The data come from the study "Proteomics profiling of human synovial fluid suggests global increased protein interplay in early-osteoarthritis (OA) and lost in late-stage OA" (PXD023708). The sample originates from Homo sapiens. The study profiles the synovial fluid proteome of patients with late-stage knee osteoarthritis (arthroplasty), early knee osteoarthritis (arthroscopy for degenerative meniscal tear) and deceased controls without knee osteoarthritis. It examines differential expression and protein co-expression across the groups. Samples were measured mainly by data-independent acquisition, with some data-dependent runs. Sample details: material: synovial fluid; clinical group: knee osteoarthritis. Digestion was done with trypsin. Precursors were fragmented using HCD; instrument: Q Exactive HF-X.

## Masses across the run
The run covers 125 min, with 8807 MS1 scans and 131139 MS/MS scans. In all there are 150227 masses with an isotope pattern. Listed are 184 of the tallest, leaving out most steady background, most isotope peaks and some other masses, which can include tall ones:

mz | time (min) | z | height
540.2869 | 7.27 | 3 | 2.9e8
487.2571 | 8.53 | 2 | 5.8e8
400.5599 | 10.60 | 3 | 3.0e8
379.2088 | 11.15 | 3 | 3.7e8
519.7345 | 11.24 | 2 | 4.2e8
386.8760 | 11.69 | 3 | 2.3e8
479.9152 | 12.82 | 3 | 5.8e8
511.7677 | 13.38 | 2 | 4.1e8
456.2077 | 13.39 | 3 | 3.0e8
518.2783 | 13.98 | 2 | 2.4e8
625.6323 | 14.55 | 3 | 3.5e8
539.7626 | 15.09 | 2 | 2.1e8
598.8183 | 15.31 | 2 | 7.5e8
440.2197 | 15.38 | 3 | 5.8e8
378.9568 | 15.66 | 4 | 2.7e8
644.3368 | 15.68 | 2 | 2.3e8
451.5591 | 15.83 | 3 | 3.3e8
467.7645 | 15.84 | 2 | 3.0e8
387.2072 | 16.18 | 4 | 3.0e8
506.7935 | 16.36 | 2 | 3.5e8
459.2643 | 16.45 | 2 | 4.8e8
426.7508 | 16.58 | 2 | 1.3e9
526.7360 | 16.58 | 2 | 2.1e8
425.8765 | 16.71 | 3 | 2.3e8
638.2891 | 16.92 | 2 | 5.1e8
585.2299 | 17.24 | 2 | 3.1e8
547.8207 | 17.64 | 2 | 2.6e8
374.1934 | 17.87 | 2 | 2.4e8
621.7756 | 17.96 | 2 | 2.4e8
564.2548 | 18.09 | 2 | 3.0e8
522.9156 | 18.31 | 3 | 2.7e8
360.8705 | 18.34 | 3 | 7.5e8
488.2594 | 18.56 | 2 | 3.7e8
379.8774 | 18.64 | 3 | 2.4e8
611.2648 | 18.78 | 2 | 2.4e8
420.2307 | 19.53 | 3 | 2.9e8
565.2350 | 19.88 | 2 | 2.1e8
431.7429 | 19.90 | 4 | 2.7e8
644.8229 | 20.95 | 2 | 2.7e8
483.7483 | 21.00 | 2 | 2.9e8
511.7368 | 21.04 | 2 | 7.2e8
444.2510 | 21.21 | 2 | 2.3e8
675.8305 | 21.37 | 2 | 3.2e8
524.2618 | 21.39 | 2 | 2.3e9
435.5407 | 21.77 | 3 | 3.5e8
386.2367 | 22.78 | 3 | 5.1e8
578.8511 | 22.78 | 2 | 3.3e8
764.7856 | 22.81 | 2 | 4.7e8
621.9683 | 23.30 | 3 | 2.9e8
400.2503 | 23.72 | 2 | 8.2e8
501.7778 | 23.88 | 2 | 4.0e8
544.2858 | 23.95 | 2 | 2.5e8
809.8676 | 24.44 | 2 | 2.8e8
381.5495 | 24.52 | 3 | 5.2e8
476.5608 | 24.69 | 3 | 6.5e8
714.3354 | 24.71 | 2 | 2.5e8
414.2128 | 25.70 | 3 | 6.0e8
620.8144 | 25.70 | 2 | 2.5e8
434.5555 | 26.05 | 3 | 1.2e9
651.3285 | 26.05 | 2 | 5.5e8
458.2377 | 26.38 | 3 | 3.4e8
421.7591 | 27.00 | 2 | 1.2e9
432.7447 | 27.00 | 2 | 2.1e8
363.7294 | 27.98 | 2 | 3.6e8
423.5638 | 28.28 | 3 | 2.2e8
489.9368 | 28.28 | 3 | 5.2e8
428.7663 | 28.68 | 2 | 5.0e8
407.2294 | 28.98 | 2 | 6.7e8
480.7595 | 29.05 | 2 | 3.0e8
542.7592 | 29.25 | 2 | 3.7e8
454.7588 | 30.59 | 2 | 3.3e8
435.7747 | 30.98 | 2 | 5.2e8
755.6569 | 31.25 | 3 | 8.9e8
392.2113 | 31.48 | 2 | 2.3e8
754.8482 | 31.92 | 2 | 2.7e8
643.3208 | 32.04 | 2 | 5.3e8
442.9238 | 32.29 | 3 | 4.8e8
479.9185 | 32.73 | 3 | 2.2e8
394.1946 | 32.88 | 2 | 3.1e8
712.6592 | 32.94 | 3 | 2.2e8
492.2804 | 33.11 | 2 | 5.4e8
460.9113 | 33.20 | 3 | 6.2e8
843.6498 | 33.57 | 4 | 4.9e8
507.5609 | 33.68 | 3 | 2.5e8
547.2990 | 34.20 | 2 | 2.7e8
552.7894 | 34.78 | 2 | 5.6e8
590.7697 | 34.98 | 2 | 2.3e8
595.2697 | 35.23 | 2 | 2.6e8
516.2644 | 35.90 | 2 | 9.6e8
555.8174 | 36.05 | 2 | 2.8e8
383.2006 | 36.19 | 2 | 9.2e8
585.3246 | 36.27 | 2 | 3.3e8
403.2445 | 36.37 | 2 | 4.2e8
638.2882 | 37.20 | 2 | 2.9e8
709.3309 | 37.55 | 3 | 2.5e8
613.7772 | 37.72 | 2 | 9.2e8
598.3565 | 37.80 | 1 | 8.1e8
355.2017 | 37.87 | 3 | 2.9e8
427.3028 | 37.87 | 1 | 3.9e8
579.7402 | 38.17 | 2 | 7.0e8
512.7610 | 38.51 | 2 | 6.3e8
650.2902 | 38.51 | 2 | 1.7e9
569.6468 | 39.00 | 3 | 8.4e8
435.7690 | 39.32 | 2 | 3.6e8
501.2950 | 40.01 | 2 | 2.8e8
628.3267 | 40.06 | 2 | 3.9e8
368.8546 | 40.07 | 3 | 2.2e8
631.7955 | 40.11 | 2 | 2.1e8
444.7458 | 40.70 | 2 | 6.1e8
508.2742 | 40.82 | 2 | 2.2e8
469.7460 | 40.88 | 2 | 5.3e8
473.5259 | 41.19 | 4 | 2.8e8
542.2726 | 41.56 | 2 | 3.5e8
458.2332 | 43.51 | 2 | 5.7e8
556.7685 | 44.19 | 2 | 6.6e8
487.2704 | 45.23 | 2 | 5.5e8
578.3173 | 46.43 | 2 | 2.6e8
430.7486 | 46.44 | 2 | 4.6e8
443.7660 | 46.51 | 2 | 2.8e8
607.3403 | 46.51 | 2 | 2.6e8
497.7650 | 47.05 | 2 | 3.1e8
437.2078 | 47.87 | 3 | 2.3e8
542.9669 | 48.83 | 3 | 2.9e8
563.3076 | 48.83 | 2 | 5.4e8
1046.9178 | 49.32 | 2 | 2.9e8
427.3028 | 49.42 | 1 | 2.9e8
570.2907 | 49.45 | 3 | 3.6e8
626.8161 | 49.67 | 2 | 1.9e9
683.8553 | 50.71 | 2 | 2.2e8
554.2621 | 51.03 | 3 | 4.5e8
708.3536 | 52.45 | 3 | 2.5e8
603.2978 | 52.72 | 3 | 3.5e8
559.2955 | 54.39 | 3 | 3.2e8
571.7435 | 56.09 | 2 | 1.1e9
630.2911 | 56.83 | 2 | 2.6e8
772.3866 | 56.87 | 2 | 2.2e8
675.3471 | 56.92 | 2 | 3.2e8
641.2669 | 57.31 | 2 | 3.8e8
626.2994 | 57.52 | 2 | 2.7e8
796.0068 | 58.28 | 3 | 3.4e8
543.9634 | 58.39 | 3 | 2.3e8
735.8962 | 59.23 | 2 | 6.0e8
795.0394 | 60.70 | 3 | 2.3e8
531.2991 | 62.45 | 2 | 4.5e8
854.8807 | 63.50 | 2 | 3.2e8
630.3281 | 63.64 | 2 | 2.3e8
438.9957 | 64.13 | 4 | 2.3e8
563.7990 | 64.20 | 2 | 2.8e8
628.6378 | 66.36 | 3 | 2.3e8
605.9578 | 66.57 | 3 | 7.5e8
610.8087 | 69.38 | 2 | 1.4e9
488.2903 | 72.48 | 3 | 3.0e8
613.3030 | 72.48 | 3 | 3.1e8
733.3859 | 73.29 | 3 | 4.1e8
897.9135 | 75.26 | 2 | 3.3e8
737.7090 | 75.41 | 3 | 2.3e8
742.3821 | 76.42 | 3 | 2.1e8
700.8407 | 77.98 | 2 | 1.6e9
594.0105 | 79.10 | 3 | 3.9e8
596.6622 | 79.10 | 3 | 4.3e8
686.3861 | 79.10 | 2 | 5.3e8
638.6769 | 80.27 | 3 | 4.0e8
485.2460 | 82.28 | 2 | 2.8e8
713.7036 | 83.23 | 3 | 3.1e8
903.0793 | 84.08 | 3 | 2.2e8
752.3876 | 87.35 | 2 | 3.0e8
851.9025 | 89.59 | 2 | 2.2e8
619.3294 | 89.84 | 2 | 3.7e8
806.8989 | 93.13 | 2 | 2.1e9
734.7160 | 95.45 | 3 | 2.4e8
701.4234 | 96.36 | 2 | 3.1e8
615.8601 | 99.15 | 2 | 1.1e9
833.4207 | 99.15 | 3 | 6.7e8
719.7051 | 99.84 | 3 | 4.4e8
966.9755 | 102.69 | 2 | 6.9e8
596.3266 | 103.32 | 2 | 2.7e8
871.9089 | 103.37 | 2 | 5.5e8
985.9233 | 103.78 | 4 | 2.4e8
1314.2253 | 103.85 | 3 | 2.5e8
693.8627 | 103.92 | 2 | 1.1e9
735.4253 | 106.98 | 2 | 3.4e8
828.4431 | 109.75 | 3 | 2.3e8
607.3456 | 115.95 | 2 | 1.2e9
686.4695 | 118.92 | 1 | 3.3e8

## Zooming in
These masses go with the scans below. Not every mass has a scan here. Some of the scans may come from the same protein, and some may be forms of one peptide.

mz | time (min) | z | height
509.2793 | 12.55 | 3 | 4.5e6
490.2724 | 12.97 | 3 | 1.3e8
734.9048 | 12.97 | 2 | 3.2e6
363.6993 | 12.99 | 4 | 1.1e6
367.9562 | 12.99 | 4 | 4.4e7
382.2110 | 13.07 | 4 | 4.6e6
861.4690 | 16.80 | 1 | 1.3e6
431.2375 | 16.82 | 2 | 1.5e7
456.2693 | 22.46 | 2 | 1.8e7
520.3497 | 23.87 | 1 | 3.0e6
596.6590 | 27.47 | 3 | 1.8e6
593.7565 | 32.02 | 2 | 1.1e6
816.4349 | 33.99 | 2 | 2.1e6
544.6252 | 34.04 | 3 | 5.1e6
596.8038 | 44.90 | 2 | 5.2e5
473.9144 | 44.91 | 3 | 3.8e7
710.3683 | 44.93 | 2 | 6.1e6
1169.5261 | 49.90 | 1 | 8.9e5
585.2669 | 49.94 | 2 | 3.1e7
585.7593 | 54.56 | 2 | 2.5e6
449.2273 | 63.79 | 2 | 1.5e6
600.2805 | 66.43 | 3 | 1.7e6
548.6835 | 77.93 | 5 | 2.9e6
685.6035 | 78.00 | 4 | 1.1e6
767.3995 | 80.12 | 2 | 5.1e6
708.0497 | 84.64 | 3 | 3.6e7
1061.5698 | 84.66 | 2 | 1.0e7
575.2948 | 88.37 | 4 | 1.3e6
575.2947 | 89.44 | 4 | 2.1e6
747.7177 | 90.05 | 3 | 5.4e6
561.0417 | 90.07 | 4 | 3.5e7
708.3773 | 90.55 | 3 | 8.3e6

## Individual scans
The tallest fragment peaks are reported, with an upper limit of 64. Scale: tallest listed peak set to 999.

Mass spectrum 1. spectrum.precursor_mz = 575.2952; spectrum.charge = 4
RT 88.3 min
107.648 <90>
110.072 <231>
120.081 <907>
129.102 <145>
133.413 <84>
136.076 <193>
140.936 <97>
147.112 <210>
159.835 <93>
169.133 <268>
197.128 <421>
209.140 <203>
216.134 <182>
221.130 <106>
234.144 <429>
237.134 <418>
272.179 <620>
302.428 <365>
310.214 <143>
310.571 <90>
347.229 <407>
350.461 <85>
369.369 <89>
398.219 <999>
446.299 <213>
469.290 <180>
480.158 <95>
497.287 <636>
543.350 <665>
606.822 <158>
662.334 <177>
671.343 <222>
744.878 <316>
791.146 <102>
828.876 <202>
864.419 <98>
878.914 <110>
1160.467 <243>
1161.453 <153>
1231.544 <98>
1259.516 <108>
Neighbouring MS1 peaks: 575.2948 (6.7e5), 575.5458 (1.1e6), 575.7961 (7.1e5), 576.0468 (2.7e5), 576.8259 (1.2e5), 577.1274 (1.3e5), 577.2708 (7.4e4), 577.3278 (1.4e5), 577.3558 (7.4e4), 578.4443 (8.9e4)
Fragment annotation:
immonium H 110.072
immonium F 120.081
y1-H2O 129.102
y1 147.112
internal VP-CO 169.133
internal VP 197.128
internal HV-CO 209.140
y2-H2O 216.134
y2 234.144
internal HV 237.134
y5++ 272.179
internal PVI 310.214
y3 347.229
b3 398.219
y4 446.299
a4 469.290
b4 497.287
y5 543.350
y11++ 606.822
y12-H2O++ 662.334
y12++ 671.343
y13++ 744.878
b14++ 828.876
Ranking: {"FLHVPDTFEGH[+57.0215]FDGVPVISK": "toss-up, 60%", "FLHVPDTFEGHFD[+57.0215]GVPVISK": "long shot, 10%"}

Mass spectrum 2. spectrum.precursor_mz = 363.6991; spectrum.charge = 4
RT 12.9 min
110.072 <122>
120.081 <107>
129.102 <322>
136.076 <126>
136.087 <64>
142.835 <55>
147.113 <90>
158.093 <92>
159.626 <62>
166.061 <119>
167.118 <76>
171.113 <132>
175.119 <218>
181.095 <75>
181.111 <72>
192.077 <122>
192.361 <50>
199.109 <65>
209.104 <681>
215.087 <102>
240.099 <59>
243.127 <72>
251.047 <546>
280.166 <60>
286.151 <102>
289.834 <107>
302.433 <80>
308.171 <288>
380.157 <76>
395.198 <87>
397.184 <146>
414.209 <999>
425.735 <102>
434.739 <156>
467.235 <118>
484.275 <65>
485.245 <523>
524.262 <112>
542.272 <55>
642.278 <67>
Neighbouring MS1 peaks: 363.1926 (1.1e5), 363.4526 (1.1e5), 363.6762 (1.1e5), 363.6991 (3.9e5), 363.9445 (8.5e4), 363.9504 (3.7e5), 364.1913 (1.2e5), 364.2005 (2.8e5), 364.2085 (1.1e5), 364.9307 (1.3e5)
Fragment annotation:
immonium H 110.072
immonium F 120.081
y1-NH3 158.093
internal VA 171.113
y1 175.119
internal PT-H2O 181.095
a2 181.111
internal PT 199.109
b2 209.104
internal QQ[-17.0265] 240.099
y4++ 243.127
y2 286.151
b3 308.171
b4 395.198
y3-NH3 397.184
y3 414.209
b8-H2O++ 425.735
b8++ 434.739
y4-H2O 467.235
b9++ 484.275
y4 485.245
b5-H2O 524.262
b5 542.272
Ranking: {"AHVSFKPTVAQQ[-17.0265]R": "toss-up, 40%", "AHVSFKPTVAQ[-17.0265]QR": "long shot, 35%"}

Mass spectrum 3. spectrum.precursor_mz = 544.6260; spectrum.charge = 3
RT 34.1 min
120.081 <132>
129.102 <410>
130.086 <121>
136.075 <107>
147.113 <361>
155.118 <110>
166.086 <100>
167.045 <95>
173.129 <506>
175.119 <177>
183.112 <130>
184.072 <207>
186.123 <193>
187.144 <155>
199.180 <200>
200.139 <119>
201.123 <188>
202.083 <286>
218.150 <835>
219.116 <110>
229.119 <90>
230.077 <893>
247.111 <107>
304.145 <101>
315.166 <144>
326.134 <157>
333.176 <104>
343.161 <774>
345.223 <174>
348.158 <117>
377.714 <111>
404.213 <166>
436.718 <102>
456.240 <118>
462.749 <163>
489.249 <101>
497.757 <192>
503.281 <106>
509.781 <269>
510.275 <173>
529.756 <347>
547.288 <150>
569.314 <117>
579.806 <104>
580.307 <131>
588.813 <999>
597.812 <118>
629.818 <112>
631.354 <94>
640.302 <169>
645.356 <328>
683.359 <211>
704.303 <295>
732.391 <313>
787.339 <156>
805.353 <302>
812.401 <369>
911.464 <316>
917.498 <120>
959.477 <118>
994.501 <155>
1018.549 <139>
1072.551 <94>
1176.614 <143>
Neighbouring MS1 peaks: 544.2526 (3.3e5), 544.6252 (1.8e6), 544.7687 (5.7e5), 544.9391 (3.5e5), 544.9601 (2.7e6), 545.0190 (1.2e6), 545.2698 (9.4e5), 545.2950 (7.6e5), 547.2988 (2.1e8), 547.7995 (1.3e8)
Fragment annotation:
y1-H2O 129.102
y1-NH3 130.086
y1 147.113
y2-H2O 200.139
y2-NH3 201.123
a2 202.083
y2 218.150
internal DL 229.119
b2 230.077
a3 315.166
b3-NH3 326.134
y3 333.176
b3 343.161
y4 404.213
b4 456.240
y5 503.281
y9++ 509.781
y11-H2O++ 579.806
y11-NH3++ 580.307
y11++ 588.813
y12++ 645.356
y7 732.391
y8 917.498
y9 1018.549
y10-NH3 1072.551
y11 1176.614
Ranking: {"NDLISATK[+57.0215]TQVADAK": "very likely, 90%"}

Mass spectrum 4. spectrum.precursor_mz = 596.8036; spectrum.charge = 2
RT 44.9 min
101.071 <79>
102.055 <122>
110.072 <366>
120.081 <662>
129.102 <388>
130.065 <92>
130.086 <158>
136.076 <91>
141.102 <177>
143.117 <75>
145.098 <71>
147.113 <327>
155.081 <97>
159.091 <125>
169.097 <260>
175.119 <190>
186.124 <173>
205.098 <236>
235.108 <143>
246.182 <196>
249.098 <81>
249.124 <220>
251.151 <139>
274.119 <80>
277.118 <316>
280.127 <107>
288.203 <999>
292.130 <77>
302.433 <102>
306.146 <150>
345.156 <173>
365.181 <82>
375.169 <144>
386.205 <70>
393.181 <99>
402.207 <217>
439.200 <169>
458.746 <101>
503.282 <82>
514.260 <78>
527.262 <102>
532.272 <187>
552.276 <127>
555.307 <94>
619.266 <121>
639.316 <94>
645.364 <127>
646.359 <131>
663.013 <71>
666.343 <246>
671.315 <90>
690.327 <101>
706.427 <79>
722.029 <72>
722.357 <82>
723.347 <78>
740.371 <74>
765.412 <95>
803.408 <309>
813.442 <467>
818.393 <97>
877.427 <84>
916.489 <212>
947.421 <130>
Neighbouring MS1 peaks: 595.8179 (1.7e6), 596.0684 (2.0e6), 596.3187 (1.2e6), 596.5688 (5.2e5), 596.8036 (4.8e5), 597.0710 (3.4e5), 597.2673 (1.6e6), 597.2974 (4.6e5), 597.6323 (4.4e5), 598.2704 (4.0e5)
Fragment annotation:
immonium Q 101.071
immonium E 102.055
immonium H 110.072
immonium F 120.081
y1-H2O 129.102
y1-NH3 130.086
immonium Y 136.076
y1 147.113
y2 246.182
a2 249.124
b2 277.118
y6++ 402.207
y7++ 458.746
y4 503.282
y8-H2O++ 514.260
b4 527.262
y5 666.343
b5 690.327
y6 803.408
b6 818.393
y7 916.489
b7 947.421
Ranking: {"FELHYQEVK": "near certain, 99%"}

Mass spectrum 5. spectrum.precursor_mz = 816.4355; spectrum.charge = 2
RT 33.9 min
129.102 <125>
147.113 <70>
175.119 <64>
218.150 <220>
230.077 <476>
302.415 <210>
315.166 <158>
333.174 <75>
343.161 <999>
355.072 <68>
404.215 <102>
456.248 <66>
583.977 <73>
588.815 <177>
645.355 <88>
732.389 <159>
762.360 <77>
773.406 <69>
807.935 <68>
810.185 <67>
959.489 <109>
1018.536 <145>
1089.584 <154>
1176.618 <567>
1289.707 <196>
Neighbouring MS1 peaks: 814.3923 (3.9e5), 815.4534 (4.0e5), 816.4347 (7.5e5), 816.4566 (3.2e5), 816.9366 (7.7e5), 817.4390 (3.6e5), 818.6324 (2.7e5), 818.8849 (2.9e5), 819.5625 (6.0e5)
The same neutral mass as scan 3, at another charge and at about the same time. Shared peaks include scan 3's y1, y2, y3, y4, y7, y11, y11++ and y12++.
Fragment annotation:
y1-H2O 129.102
y1 147.113
y2 218.150
b2 230.077
a3 315.166
y3 333.174
b3 343.161
y4 404.215
b4 456.248
y11++ 588.815
y12++ 645.355
y7 732.389
y10 1089.584
y11 1176.618
y12 1289.707
Ranking: {"NDLISATK[+57.0215]TQVADAK": "likely, 75%"}

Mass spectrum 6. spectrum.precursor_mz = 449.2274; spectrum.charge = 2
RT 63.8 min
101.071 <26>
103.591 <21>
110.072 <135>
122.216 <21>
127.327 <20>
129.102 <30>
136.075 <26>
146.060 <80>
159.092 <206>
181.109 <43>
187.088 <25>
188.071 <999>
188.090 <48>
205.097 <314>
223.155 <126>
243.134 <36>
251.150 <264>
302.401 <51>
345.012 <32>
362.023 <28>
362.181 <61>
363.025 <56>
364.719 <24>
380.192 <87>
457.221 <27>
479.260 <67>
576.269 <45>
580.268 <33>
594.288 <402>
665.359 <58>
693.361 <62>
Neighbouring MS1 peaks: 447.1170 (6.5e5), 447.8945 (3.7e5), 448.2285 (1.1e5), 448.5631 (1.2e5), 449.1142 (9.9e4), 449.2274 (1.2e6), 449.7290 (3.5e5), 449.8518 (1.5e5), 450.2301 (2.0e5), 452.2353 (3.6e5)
Fragment annotation:
immonium H 110.072
immonium W 159.092
y1-H2O 187.088
y1 205.097
a2 223.155
internal LE 243.134
b2 251.150
b3-H2O 362.181
b3 380.192
b4 479.260
b5 594.288
a6 665.359
b6 693.361
Ranking: {"HLEVDVW": "near certain, 98%"}

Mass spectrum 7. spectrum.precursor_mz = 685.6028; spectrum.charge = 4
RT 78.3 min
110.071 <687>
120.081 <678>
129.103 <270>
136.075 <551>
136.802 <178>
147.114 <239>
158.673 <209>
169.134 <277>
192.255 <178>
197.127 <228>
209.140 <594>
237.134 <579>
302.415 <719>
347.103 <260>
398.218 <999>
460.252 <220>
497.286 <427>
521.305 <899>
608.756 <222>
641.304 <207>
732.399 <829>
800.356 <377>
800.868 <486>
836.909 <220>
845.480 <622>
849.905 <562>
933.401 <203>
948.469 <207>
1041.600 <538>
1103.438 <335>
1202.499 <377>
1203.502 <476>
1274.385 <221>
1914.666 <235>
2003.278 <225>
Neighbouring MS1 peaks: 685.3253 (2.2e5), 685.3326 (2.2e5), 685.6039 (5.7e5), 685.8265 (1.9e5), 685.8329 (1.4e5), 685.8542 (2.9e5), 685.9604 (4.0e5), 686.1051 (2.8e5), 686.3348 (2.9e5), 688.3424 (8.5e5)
Fragment annotation:
immonium H 110.071
immonium F 120.081
y1-H2O 129.103
y1 147.114
internal VP-CO 169.134
internal VP 197.127
internal HV-CO 209.140
internal HV 237.134
b3 398.218
y4 460.252
b4 497.286
y9++ 521.305
y6 732.399
b14++ 800.356
y7 845.480
b15++ 849.905
y9 1041.600
Ranking: {"FLHVPDTFEGHFDGVPVISK[+57.0215]GQQK": "toss-up, 40%"}

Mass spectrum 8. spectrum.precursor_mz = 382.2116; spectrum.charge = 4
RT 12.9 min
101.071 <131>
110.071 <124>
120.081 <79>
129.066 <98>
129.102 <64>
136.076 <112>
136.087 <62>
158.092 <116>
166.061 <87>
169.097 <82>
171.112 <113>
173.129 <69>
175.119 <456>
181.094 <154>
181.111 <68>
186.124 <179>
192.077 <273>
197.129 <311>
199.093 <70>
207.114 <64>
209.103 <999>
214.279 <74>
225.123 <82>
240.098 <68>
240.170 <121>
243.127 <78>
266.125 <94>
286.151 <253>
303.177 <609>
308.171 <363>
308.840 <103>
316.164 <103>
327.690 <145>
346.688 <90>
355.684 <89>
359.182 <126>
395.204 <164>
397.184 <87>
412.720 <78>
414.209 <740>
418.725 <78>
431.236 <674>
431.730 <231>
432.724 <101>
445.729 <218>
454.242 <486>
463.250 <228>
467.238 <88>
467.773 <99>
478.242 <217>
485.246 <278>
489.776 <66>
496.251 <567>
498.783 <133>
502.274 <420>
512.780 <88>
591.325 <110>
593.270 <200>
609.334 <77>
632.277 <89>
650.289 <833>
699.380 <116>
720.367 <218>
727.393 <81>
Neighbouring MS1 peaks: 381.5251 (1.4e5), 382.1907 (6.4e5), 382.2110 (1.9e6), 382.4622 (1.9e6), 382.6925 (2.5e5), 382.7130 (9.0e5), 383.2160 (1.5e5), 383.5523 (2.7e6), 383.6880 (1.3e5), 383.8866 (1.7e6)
Fragment annotation:
immonium Q 101.071
immonium H 110.071
immonium F 120.081
y1-NH3 158.092
internal VA 171.112
y1 175.119
a2 181.111
b2 209.103
y4-NH3++ 243.127
y2-NH3 286.151
y2 303.177
b3 308.171
b6-NH3++ 355.684
b4 395.204
b7++ 412.720
y3-NH3 414.209
y3 431.236
b8-H2O++ 454.242
b8++ 463.250
y4-NH3 485.246
y4 502.274
b9++ 512.780
b6 727.393
Ranking: {"AHVSFK[+57.0215]PTVAQQR": "likely, 70%"}

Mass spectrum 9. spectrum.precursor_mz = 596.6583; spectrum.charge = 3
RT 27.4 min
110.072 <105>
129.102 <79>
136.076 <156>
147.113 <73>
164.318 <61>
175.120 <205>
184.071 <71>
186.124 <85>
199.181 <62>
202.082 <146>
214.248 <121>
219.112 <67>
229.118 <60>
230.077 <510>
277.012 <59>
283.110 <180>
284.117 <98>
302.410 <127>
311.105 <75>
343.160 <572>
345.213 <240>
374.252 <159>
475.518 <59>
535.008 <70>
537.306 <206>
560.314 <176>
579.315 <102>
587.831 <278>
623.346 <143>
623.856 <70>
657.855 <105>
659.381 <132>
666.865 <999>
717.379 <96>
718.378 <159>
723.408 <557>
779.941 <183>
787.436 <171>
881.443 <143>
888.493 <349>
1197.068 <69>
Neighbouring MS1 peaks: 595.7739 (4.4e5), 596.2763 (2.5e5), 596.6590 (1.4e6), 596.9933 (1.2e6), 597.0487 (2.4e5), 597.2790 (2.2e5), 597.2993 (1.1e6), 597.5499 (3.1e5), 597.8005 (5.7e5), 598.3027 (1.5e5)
Compared with scan 3, the neutral mass is about 156.10 Da heavier. Recurring here: scan 3's b2 and b3. Shifted by that mass, divided by the ion's charge: scan 3's y2 to 374.252 (y3 here), y4 to 560.314 (y5 here), y5 to 659.381 (y6 here), y7 to 888.493 (y8 here), y9++ to 587.831 (y10++ here).
Fragment annotation:
y1 175.120
a2 202.082
internal DL 229.118
b2 230.077
b3 343.160
y3 374.252
y9++ 537.306
y5 560.314
y10-NH3++ 579.315
y10++ 587.831
y11++ 623.346
y12-H2O++ 657.855
y6 659.381
y12++ 666.865
y13++ 723.408
y14++ 779.941
y7 787.436
y8 888.493
Ranking: {"NDLISATK[+57.0215]TQVADAKR": "very likely, 90%"}

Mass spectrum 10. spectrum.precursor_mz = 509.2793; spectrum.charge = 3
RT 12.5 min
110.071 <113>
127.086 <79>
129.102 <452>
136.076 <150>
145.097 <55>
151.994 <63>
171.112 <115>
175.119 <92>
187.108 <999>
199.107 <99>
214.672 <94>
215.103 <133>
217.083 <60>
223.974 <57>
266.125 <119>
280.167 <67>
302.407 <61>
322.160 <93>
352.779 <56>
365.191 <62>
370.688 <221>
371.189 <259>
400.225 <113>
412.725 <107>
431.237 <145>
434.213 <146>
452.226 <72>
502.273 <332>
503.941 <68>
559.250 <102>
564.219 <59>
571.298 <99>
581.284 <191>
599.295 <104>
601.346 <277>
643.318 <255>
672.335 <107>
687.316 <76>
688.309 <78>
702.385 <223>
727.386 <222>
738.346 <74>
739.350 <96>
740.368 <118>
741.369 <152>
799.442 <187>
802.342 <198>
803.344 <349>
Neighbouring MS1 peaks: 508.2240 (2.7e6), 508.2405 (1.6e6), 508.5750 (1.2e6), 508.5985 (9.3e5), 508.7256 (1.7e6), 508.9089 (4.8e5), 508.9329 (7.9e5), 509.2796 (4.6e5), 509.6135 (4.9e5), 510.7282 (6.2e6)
Fragment annotation:
immonium H 110.071
y1 175.119
b2 266.125
b3 365.191
y7++ 400.225
b7++ 412.725
y3 431.237
b4-H2O 434.213
b4 452.226
y4 502.273
a5 571.298
b5-H2O 581.284
b5 599.295
y5 601.346
y6 702.385
b6 727.386
y7 799.442
Ranking: {"[+57.0215]-AHVSFKPTVAQQR": "toss-up, 50%", "AH[+57.0215]VSFKPTVAQQR": "long shot, 25%"}

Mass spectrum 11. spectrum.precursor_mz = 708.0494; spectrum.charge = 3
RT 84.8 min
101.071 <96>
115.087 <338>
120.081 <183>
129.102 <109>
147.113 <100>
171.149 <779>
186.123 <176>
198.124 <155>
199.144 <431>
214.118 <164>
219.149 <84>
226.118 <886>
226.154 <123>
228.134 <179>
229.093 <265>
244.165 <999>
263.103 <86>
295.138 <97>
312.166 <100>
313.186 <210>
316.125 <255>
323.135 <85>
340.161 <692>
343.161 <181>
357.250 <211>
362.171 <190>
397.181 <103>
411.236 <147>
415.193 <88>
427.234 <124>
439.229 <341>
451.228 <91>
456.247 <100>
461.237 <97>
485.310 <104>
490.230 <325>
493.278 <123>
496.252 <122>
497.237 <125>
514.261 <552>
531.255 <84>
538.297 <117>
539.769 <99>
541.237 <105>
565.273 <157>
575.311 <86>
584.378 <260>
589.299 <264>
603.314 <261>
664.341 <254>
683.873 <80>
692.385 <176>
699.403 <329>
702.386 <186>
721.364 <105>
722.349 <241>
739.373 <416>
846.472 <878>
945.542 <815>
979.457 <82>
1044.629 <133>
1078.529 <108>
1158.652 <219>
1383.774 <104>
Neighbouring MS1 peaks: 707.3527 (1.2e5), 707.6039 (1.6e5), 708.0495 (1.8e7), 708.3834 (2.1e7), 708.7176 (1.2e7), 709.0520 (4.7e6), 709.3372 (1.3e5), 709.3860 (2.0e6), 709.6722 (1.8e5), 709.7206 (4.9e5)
Fragment annotation:
immonium Q 101.071
immonium F 120.081
y1-H2O 129.102
y1 147.113
a2 171.149
internal VN-CO 186.123
internal PQ-CO 198.124
b2 199.144
internal VN 214.118
internal PQ 226.118
y2-H2O 226.154
internal VQ 228.134
internal NN 229.093
y2 244.165
internal FD 263.103
b3 313.186
internal NNS 316.125
internal PQN 340.161
internal DVQ 343.161
y3 357.250
internal VFD 362.171
internal VNNS 415.193
b4 427.234
internal PQNV 439.229
internal PQPQ 451.228
internal DVQI 456.247
internal VVFD 461.237
y4 485.310
internal FDVQ 490.230
b5-H2O 496.252
b5-NH3 497.237
b5 514.261
internal PQNVV 538.297
internal PQPQN 565.273
y5 584.378
internal PQPQNV 664.341
y12-NH3++ 683.873
y12++ 692.385
y6 699.403
b7-H2O 721.364
b7-NH3 722.349
b7 739.373
y7 846.472
y8 945.542
b10 1078.529
y10 1158.652
y12 1383.774
Ranking: {"VVNNSPQPQNVVFDVQIPK": "near certain, 99%"}

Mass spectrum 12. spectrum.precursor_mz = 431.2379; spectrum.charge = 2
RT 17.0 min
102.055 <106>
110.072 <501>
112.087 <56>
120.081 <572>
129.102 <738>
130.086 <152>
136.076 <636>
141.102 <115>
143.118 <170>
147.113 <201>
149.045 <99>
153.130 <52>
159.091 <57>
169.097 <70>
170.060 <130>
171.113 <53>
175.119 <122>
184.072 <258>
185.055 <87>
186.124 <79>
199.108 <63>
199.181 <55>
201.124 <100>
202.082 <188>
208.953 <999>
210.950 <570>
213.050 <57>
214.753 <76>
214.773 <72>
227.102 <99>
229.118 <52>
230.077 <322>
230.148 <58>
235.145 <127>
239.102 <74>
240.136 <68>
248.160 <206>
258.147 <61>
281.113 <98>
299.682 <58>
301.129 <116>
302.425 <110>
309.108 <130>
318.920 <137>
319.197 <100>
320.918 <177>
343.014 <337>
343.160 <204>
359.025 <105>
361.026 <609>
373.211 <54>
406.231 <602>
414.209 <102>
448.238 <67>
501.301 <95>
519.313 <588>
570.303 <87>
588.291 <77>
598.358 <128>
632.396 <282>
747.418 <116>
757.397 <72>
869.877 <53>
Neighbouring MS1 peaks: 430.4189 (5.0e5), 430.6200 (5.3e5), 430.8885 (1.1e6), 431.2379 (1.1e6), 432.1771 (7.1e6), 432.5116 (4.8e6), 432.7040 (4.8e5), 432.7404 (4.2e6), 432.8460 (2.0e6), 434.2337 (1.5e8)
Relative to scan 3, the neutral mass is about 770.39 Da lighter. The peaks in common include scan 3's b2, b3 and y1. Moved by the same mass: scan 3's y9 to 248.160 (y2 here).
Fragment annotation:
y1-H2O 129.102
y1-NH3 130.086
y1 147.113
a2 202.082
b2-NH3 213.050
b2 230.077
y2-H2O 230.148
y2 248.160
y3 319.197
b3 343.160
internal ISAT 373.211
y4 406.231
y5-H2O 501.301
y5 519.313
y6 632.396
y7 747.418
Ranking: {"NDLISATK": "near certain, 99%"}

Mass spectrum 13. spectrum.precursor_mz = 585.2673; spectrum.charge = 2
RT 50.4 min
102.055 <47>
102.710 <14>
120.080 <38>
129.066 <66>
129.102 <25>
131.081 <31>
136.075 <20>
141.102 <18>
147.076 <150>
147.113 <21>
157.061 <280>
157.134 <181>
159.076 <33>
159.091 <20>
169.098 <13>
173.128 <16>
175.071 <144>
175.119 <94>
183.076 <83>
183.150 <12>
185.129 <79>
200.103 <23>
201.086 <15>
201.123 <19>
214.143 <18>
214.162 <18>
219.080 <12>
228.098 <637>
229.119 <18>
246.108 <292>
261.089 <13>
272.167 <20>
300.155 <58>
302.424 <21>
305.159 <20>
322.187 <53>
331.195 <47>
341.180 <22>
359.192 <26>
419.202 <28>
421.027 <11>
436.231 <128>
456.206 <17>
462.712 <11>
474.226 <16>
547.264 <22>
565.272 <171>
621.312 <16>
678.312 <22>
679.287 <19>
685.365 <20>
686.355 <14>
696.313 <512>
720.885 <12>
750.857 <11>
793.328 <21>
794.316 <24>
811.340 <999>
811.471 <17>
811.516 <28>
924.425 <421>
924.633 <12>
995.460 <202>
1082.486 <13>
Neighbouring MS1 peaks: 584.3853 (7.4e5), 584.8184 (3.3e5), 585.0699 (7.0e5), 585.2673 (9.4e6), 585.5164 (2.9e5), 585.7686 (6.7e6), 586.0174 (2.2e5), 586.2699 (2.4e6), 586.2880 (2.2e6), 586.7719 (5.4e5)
Fragment annotation:
immonium E 102.055
immonium F 120.080
internal SA-CO 131.081
a2 147.076
b2-H2O 157.061
internal AL-CO 157.134
internal SA 159.076
b2 175.071
y1 175.119
internal AL 185.129
internal LD-CO 201.123
b3-H2O 228.098
internal LD 229.119
b3 246.108
internal ME 261.089
internal ALD 300.155
y2-NH3 305.159
y2 322.187
a4 331.195
b4-H2O 341.180
b4 359.192
y3-NH3 419.202
y3 436.231
b5-H2O 456.206
y7++ 462.712
y4-H2O 547.264
y4 565.272
y5-NH3 679.287
y5 696.313
y6-H2O 793.328
y6-NH3 794.316
y6 811.340
y7 924.425
y8 995.460
y9 1082.486
Ranking: {"SSALDMENFR": "near certain, 99%"}

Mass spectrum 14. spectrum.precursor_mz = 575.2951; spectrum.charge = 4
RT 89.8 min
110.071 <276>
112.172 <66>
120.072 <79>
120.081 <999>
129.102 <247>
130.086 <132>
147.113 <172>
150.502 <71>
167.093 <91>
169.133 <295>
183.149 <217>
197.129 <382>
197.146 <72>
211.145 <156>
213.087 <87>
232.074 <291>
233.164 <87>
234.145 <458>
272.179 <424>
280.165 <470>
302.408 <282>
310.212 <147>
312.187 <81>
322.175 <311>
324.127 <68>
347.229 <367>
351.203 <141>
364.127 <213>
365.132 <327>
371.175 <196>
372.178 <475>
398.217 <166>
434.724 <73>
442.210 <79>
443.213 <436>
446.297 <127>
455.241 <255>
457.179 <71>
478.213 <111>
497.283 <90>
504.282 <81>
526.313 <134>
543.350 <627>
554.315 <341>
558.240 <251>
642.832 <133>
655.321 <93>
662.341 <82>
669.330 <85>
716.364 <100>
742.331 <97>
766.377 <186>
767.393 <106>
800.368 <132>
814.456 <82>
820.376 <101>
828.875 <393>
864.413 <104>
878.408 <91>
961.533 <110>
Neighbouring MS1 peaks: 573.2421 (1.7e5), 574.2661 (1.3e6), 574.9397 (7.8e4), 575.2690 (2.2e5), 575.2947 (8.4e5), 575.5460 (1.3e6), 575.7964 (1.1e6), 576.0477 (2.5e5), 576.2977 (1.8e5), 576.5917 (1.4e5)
Fragment annotation:
immonium H 110.071
immonium F 120.081
y1-H2O 129.102
y1-NH3 130.086
y1 147.113
internal VP-CO 169.133
internal VP 197.129
internal PD 213.087
a2 233.164
y2 234.145
y5++ 272.179
internal PVI 310.212
y3 347.229
y4 446.297
b3 455.241
internal GHFD 457.179
a4 526.313
y5 543.350
b4 554.315
y12++ 642.832
y13++ 716.364
b13++ 800.368
b14++ 828.875
y16-NH3++ 864.413
b15++ 878.408
y9 961.533
Ranking: {"FLH[+57.0215]VPDTFEGHFDGVPVISK": "toss-up, 55%", "[+57.0215]-FLHVPDTFEGHFDGVPVISK": "long shot, 15%"}

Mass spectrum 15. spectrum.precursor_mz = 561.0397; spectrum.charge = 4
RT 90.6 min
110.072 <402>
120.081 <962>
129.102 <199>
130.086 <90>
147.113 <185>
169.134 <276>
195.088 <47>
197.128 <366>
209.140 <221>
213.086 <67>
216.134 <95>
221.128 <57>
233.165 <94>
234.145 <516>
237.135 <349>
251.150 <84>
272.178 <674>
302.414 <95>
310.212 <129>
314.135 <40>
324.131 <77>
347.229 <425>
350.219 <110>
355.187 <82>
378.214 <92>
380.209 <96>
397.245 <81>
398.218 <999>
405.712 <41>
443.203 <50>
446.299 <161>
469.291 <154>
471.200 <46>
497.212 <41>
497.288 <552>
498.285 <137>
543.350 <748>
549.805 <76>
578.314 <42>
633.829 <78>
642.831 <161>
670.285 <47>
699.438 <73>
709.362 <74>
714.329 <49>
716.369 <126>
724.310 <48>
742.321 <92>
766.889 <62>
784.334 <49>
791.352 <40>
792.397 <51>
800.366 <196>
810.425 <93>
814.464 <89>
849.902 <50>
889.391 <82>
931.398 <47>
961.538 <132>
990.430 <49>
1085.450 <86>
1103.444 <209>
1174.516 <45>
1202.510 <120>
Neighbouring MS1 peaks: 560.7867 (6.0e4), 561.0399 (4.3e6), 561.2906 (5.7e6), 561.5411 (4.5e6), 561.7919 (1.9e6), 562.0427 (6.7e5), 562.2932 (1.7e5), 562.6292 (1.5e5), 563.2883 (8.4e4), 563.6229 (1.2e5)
Fragment annotation:
immonium H 110.072
immonium F 120.081
y1-H2O 129.102
y1-NH3 130.086
y1 147.113
internal VP-CO 169.134
internal GH 195.088
internal VP 197.128
internal HV-CO 209.140
internal PD 213.086
y2-H2O 216.134
a2 233.165
y2 234.145
internal HV 237.135
internal LH 251.150
y5++ 272.178
internal PVI 310.212
internal PDT 314.135
internal EGH 324.131
y3 347.229
y7++ 350.219
b6++ 355.187
b3-H2O 380.209
internal PVIS 397.245
b3 398.218
b7++ 405.712
y4 446.299
a4 469.291
internal FEGH 471.200
b4 497.288
y5 543.350
y10++ 549.805
y11++ 578.314
y12-H2O++ 633.829
y12++ 642.831
y7 699.438
b6 709.362
b12++ 714.329
y13++ 716.369
y14++ 766.889
b14-H2O++ 791.352
b7-H2O 792.397
b14++ 800.366
b7 810.425
y8 814.464
b15++ 849.902
y9 961.538
Ranking: {"FLHVPDTFEGHFDGVPVISK": "near certain, 99%"}

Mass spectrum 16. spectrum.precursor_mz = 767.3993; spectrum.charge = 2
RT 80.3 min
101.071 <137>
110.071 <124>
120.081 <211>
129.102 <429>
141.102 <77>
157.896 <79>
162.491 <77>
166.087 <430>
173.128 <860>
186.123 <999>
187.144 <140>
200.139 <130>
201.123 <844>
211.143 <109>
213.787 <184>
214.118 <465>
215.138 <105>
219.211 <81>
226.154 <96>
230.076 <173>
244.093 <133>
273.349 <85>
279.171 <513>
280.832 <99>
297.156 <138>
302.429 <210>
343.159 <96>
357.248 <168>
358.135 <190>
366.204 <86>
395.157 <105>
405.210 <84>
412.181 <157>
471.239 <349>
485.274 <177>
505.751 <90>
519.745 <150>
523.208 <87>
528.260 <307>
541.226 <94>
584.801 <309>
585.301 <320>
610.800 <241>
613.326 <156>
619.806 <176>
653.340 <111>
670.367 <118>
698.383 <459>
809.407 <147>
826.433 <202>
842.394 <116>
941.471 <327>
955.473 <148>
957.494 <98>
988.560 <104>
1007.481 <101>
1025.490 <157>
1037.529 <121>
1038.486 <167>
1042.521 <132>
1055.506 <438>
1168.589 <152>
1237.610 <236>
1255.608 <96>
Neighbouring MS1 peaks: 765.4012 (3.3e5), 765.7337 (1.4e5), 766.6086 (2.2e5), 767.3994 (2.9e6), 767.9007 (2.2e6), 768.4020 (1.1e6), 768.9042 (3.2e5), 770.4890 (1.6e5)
Fragment annotation:
immonium Q 101.071
immonium F 120.081
y1 166.087
internal IS-CO 173.128
a2 186.123
internal IS 201.123
b2 214.118
internal DN 230.076
internal EN 244.093
y2 279.171
internal DNI 343.159
internal QDN 358.135
y3 366.204
b7-NH3++ 405.210
b8++ 471.239
internal KENI 485.274
b9-NH3++ 519.745
b9++ 528.260
b10++ 584.801
b5 585.301
b11-NH3++ 619.806
b6 698.383
b7-NH3 809.407
b7 826.433
b8 941.471
b9-NH3 1038.486
b9 1055.506
b10 1168.589
b11-H2O 1237.610
b11 1255.608
Ranking: {"NVKENIQDNISLF": "near certain, 99%"}

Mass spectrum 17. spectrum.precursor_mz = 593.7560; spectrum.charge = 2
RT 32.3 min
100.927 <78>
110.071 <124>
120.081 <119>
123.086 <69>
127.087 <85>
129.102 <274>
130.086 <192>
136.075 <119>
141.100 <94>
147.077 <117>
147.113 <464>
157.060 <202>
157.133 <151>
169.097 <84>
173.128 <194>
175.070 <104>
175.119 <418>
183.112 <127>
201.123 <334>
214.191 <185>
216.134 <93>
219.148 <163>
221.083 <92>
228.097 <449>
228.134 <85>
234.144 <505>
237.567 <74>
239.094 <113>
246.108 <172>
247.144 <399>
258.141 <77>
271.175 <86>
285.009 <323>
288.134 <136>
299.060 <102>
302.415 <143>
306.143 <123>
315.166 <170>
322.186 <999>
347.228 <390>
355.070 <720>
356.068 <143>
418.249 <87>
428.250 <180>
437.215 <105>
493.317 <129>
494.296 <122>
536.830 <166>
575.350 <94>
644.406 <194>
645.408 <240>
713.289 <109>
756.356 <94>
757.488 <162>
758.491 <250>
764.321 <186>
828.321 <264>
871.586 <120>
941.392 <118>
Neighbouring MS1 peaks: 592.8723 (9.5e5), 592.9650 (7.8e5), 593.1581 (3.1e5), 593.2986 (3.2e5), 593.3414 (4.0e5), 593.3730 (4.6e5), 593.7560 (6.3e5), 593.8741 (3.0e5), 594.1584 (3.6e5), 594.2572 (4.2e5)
Compared with scan 13, the neutral mass is about 16.98 Da heavier. The peaks in common include that scan's b2, b3, y1 and y2. Shifted by that mass: scan 13's y5 to 713.289, y6 to 828.321, y7 to 941.392.
Fragment annotation:
immonium F 120.081
a2 147.077
b2-H2O 157.060
b2 175.070
y1 175.119
b3-H2O 228.097
b3 246.108
y2 322.186
y3 437.215
y5 713.289
y6-CH4SO 764.321
y6 828.321
y7 941.392
Ranking: {"SSALDM[+15.9949]EN[+0.9840]FR": "near certain, 99%"}

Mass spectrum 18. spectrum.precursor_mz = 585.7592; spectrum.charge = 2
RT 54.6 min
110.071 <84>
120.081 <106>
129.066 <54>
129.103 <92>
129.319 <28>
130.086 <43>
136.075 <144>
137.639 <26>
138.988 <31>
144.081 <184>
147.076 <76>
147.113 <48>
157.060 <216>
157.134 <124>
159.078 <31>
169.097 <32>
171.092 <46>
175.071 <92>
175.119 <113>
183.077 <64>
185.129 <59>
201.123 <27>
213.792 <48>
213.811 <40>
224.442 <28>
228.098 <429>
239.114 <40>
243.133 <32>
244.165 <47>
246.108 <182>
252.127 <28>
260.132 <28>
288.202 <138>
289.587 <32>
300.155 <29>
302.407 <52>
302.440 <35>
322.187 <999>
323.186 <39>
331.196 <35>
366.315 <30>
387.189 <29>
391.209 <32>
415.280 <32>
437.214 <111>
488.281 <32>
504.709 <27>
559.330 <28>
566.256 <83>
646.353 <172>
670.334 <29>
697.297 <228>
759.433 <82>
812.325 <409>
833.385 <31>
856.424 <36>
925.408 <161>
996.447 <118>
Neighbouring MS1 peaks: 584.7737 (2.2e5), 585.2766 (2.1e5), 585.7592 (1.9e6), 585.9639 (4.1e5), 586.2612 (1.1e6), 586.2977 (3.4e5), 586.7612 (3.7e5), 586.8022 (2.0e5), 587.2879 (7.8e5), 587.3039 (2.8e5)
Against scan 13, this peptide measures about 0.98 Da heavier. Shared peaks include scan 13's b2, b3, y1 and y2. Moved by the same mass: scan 13's y3 to 437.214, y4 to 566.256, y5 to 697.297, y6 to 812.325, y7 to 925.408.
Fragment annotation:
immonium F 120.081
a2 147.076
b2-H2O 157.060
internal AL-CO 157.134
internal SA 159.078
b2 175.071
y1 175.119
internal AL 185.129
b3-H2O 228.098
b3 246.108
internal ALD 300.155
y2 322.187
internal SALD 387.189
y3 437.214
y4 566.256
y5 697.297
y6 812.325
y7 925.408
y8 996.447
Ranking: {"SSALDMEN[+0.9840]FR": "near certain, 99%"}

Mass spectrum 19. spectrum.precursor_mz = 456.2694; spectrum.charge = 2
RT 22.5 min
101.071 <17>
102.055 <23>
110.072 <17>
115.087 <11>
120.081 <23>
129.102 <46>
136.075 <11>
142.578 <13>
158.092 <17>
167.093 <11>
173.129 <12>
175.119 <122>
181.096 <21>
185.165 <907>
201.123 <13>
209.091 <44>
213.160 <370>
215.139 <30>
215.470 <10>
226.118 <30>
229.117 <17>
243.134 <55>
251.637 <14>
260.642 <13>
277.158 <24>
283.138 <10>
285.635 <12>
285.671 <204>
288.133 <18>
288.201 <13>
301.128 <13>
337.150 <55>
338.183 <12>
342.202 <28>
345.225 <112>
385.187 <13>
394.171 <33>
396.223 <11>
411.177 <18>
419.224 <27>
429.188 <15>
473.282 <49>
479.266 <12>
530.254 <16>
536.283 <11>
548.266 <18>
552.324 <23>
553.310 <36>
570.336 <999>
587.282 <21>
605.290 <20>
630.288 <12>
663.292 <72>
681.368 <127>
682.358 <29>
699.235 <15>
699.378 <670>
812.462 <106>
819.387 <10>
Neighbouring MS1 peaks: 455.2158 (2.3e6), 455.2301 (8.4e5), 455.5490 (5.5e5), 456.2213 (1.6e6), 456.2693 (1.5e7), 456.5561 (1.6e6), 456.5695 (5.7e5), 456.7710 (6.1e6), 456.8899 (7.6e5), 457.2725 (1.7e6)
Fragment annotation:
immonium Q 101.071
immonium E 102.055
y1-NH3 158.092
y1 175.119
a2 185.165
b2 213.160
internal IE-CO 215.139
internal PQ 226.118
internal IE 243.134
y5-NH3++ 277.158
internal PQG 283.138
y5++ 285.671
y2 288.201
b3 342.202
y3 345.225
internal PQGL 396.223
y4 473.282
y5-NH3 553.310
y5 570.336
y6-H2O 681.368
y6-NH3 682.358
y6 699.378
y7 812.462
Ranking: {"VIEPQGLR": "near certain, 99%"}

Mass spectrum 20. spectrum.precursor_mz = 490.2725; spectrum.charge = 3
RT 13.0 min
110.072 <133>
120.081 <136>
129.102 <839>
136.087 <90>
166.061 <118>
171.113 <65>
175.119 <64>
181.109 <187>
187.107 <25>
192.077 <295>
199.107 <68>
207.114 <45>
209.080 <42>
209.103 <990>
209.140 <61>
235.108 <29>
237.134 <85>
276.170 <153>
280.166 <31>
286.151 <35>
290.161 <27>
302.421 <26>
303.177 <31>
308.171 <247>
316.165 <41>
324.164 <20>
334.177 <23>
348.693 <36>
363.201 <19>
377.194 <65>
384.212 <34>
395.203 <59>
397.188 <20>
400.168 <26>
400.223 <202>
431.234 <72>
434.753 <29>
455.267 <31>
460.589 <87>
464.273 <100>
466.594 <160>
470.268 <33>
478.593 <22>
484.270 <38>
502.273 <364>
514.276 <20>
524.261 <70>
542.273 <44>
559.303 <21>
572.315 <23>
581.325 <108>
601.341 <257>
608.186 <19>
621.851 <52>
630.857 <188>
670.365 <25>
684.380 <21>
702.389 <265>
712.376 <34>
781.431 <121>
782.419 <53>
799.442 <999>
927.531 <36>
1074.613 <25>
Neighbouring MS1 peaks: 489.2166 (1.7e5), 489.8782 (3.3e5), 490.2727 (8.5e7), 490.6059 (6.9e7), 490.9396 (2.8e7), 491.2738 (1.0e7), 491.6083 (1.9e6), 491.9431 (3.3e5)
Fragment annotation:
immonium H 110.072
immonium F 120.081
internal VA 171.113
y1 175.119
a2 181.109
internal VS 187.107
internal PT 199.107
internal SF-CO 207.114
b2 209.103
internal HV-CO 209.140
internal SF 235.108
internal HV 237.134
internal FK 276.170
y2-NH3 286.151
b3-H2O 290.161
y2 303.177
b3 308.171
internal VSF-H2O 316.165
internal HVS 324.164
internal VSF 334.177
internal SFK 363.201
b4-H2O 377.194
b7++ 384.212
b4 395.203
y7++ 400.223
y3 431.234
y8-H2O++ 455.267
y8++ 464.273
y12+++ 466.594
b9++ 484.270
y4 502.273
a5 514.276
b5-H2O 524.261
b5 542.273
y10-H2O++ 572.315
y10++ 581.325
y5 601.341
y11-H2O++ 621.851
y11++ 630.857
b6 670.365
y6-H2O 684.380
y6 702.389
y7-H2O 781.431
y7-NH3 782.419
y7 799.442
y8 927.531
y9 1074.613
Ranking: {"AHVSFKPTVAQQR": "near certain, 99%"}

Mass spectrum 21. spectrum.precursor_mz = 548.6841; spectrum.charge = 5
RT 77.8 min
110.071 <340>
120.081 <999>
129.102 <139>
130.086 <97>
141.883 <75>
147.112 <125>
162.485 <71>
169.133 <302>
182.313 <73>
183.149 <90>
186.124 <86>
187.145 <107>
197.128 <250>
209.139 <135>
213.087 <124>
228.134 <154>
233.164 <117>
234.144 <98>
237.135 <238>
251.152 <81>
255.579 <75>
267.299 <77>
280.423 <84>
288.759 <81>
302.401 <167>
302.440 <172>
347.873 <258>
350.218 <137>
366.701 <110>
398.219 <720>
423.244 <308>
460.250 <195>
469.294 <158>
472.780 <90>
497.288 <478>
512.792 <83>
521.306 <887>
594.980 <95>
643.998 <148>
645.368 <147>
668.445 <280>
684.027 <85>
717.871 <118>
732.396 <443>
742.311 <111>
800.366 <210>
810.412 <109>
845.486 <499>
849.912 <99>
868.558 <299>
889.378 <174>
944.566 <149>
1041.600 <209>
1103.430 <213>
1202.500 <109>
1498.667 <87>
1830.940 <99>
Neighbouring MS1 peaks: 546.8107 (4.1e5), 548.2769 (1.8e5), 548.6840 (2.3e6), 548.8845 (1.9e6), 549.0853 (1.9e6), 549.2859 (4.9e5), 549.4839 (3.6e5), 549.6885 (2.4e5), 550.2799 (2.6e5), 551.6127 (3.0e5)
Relative to scan 15, the neutral mass is about 498.25 Da heavier. The peaks in common include that scan's b3, b4, b7, b14++, b15++ and y1. Shifted by that mass, divided by the ion's charge: scan 15's y2 to 732.396 (y6 here), y3 to 845.486 (y7 here), y4 to 944.566 (y8 here), y5 to 1041.600 (y9 here), y5++ to 521.306 (y9++ here).
Fragment annotation:
immonium H 110.071
immonium F 120.081
y1-H2O 129.102
y1-NH3 130.086
y1 147.112
internal VP-CO 169.133
internal VP 197.128
internal HV-CO 209.139
internal PD 213.087
a2 233.164
internal HV 237.135
internal LH 251.152
y9+++ 347.873
internal LHV 350.218
y6++ 366.701
b3 398.219
y7++ 423.244
y4 460.250
a4 469.294
y8++ 472.780
b4 497.288
y9-NH3++ 512.792
y9++ 521.306
y16+++ 594.980
y17+++ 643.998
y5 645.368
y6 732.396
b14++ 800.366
b7 810.412
y7 845.486
b15++ 849.912
y8 944.566
y9 1041.600
Ranking: {"FLHVPDTFEGHFDGVPVISK[+57.0215]GQQK": "likely, 75%"}

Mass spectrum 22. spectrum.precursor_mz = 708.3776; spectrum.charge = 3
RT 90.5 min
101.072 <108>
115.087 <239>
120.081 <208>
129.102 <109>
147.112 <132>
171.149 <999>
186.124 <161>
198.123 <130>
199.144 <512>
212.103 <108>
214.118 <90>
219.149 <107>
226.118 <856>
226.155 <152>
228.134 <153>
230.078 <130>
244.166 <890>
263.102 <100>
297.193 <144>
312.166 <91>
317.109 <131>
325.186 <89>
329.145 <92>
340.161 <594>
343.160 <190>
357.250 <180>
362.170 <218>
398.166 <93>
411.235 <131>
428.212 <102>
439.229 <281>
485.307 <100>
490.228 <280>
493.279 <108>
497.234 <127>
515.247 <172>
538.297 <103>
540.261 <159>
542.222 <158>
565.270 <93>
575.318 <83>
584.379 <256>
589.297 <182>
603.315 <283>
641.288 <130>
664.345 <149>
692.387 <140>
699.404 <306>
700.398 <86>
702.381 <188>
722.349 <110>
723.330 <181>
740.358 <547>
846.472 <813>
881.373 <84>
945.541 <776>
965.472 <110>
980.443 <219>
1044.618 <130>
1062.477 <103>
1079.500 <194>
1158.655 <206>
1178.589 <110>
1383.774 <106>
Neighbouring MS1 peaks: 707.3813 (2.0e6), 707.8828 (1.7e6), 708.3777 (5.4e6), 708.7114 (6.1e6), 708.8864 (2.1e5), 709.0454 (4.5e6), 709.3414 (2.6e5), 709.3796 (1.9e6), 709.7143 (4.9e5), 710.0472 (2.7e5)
Relative to scan 11, this peptide measures about 0.98 Da heavier. Shared peaks include that scan's y4, y5, y6, y7, y8, y10, y12 and y12++. Shifted by that mass: that scan's b4 to 428.212, b5 to 515.247, b7 to 740.358, b10 to 1079.500.
Fragment annotation:
immonium Q 101.072
immonium F 120.081
y1-H2O 129.102
y1 147.112
a2 171.149
internal VN-CO 186.124
internal PQ-CO 198.123
b2 199.144
internal VN 214.118
internal PQ 226.118
y2-H2O 226.155
internal VQ 228.134
internal NN[+0.9840] 230.078
y2 244.166
internal FD 263.102
internal NN[+0.9840]S 317.109
internal VNN[+0.9840] 329.145
internal PQN 340.161
internal DVQ 343.160
y3 357.250
internal VFD 362.170
b4 428.212
internal PQNV 439.229
y4 485.307
internal FDVQ 490.228
b5-H2O 497.234
b5 515.247
internal PQNVV 538.297
internal PQPQN 565.270
y5 584.379
internal PQPQNV 664.345
y12++ 692.387
y6 699.404
prec-H2O+++ 702.381
b7-H2O 722.349
b7-NH3 723.330
b7 740.358
y7 846.472
y8 945.541
b9 965.472
y9 1044.618
b10-NH3 1062.477
b10 1079.500
y10 1158.655
b11 1178.589
y12 1383.774
Ranking: {"VVNN[+0.9840]SPQPQNVVFDVQIPK": "toss-up, 55%", "VVN[+0.9840]NSPQPQNVVFDVQIPK": "toss-up, 45%"}

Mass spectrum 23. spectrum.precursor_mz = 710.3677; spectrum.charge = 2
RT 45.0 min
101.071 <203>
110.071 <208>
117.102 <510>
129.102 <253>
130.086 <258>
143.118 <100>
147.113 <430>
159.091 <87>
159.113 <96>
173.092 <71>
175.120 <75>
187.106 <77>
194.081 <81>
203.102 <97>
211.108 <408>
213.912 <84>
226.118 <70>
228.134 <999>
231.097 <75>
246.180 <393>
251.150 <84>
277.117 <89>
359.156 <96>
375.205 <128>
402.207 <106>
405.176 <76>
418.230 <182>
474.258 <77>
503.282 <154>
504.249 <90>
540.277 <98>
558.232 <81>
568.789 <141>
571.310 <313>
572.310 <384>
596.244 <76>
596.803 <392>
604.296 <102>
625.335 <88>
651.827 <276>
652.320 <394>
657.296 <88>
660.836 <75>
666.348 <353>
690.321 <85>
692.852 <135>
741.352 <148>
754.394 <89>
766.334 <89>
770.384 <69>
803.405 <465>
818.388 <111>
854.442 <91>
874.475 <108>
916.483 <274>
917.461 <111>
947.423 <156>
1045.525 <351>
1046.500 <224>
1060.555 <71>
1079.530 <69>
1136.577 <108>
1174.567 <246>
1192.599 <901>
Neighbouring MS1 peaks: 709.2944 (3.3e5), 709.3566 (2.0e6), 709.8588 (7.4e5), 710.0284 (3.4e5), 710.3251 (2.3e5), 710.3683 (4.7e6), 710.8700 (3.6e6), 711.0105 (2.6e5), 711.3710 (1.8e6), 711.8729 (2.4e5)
Against scan 4, this peptide measures about 227.13 Da heavier. Recurring here: scan 4's y1, y2, y4, y5, y6, y6++ and y7. Moved by the same mass: that scan's b2 to 504.249 (b4 here), b4 to 754.394 (b6 here), b5 to 917.461 (b7 here), b6 to 1045.525 (b8 here), b7 to 1174.567 (b9 here).
Fragment annotation:
immonium Q 101.071
immonium H 110.071
y1-H2O 129.102
y1-NH3 130.086
y1 147.113
b2-NH3 211.108
b2 228.134
y2 246.180
internal LH 251.150
internal FE 277.117
b3 375.205
y6++ 402.207
internal QFE 405.176
y4 503.282
b4 504.249
internal HYQE 558.232
y9++ 596.803
y10-H2O++ 651.827
y10-NH3++ 652.320
y10++ 660.836
y5 666.348
b6 754.394
y6 803.405
y7 916.483
b7 917.461
b8 1045.525
b9 1174.567
y9 1192.599
Ranking: {"VQFELHYQEVK": "near certain, 99%"}

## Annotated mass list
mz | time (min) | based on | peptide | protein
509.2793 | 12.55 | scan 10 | [+57.0215]-AHVSFKPTVAQQR (uncertain) | ITIH2, if the peptide is right
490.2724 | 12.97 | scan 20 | AHVSFKPTVAQQR | ITIH2
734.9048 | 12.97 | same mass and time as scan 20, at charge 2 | AHVSFKPTVAQQR | ITIH2
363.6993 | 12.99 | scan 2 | AHVSFKPTVAQQ[-17.0265]R (only a guess) | ITIH2, if the peptide is right
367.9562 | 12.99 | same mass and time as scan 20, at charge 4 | AHVSFKPTVAQQR | ITIH2
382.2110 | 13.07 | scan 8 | AHVSFK[+57.0215]PTVAQQR (uncertain) | ITIH2, if the peptide is right
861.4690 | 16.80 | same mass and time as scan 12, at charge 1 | NDLISATK | ITIH2 (or a close relative)
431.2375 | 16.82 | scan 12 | NDLISATK | ITIH2 (or a close relative)
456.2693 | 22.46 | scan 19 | VIEPQGLR | ITIH2
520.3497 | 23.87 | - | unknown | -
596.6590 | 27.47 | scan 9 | NDLISATK[+57.0215]TQVADAKR | ITIH2
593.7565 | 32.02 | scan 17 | SSALDM[+15.9949]EN[+0.9840]FR | ITIH2
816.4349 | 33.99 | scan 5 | NDLISATK[+57.0215]TQVADAK (uncertain) | ITIH2, if the peptide is right
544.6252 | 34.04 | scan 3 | NDLISATK[+57.0215]TQVADAK | ITIH2
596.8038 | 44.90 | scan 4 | FELHYQEVK | ITIH2
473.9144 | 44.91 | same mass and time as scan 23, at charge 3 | VQFELHYQEVK | ITIH2
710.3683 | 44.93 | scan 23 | VQFELHYQEVK | ITIH2
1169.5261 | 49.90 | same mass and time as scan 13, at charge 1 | SSALDMENFR | ITIH2
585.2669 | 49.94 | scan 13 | SSALDMENFR | ITIH2
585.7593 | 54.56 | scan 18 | SSALDMEN[+0.9840]FR | ITIH2
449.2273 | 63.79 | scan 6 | HLEVDVW | ITIH2
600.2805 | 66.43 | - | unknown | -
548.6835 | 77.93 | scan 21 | FLHVPDTFEGHFDGVPVISK[+57.0215]GQQK (uncertain) | ITIH2, if the peptide is right
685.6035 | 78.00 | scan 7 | FLHVPDTFEGHFDGVPVISK[+57.0215]GQQK (only a guess) | ITIH2, if the peptide is right
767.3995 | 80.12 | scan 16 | NVKENIQDNISLF | ITIH2
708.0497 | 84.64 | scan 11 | VVNNSPQPQNVVFDVQIPK | ITIH2
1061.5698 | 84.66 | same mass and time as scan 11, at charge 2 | VVNNSPQPQNVVFDVQIPK | ITIH2
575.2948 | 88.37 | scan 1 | FLHVPDTFEGH[+57.0215]FDGVPVISK (uncertain) | ITIH2, if the peptide is right
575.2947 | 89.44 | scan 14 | FLH[+57.0215]VPDTFEGHFDGVPVISK (uncertain) | ITIH2, if the peptide is right
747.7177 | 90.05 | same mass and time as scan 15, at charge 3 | FLHVPDTFEGHFDGVPVISK | ITIH2
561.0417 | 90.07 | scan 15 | FLHVPDTFEGHFDGVPVISK | ITIH2
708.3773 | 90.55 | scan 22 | VVNN[+0.9840]SPQPQNVVFDVQIPK (site uncertain) | ITIH2

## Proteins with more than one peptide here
- Scans 3, 4, 6, 9, 11, 12, 13, 15, 16, 17, 18, 19, 20, 22 and 23: 12 peptides of Inter-alpha-trypsin inhibitor heavy chain H2 (ITIH2, P19823). These scans cover residues 94-112, 157-166, 177-187, 208-242, 247-259, 360-375 and 437-449 of its 946 residues. 1 of the peptides could also come from a close relative. Scans 1, 2, 5, 7, 8, 10, 14 and 21 may belong here too.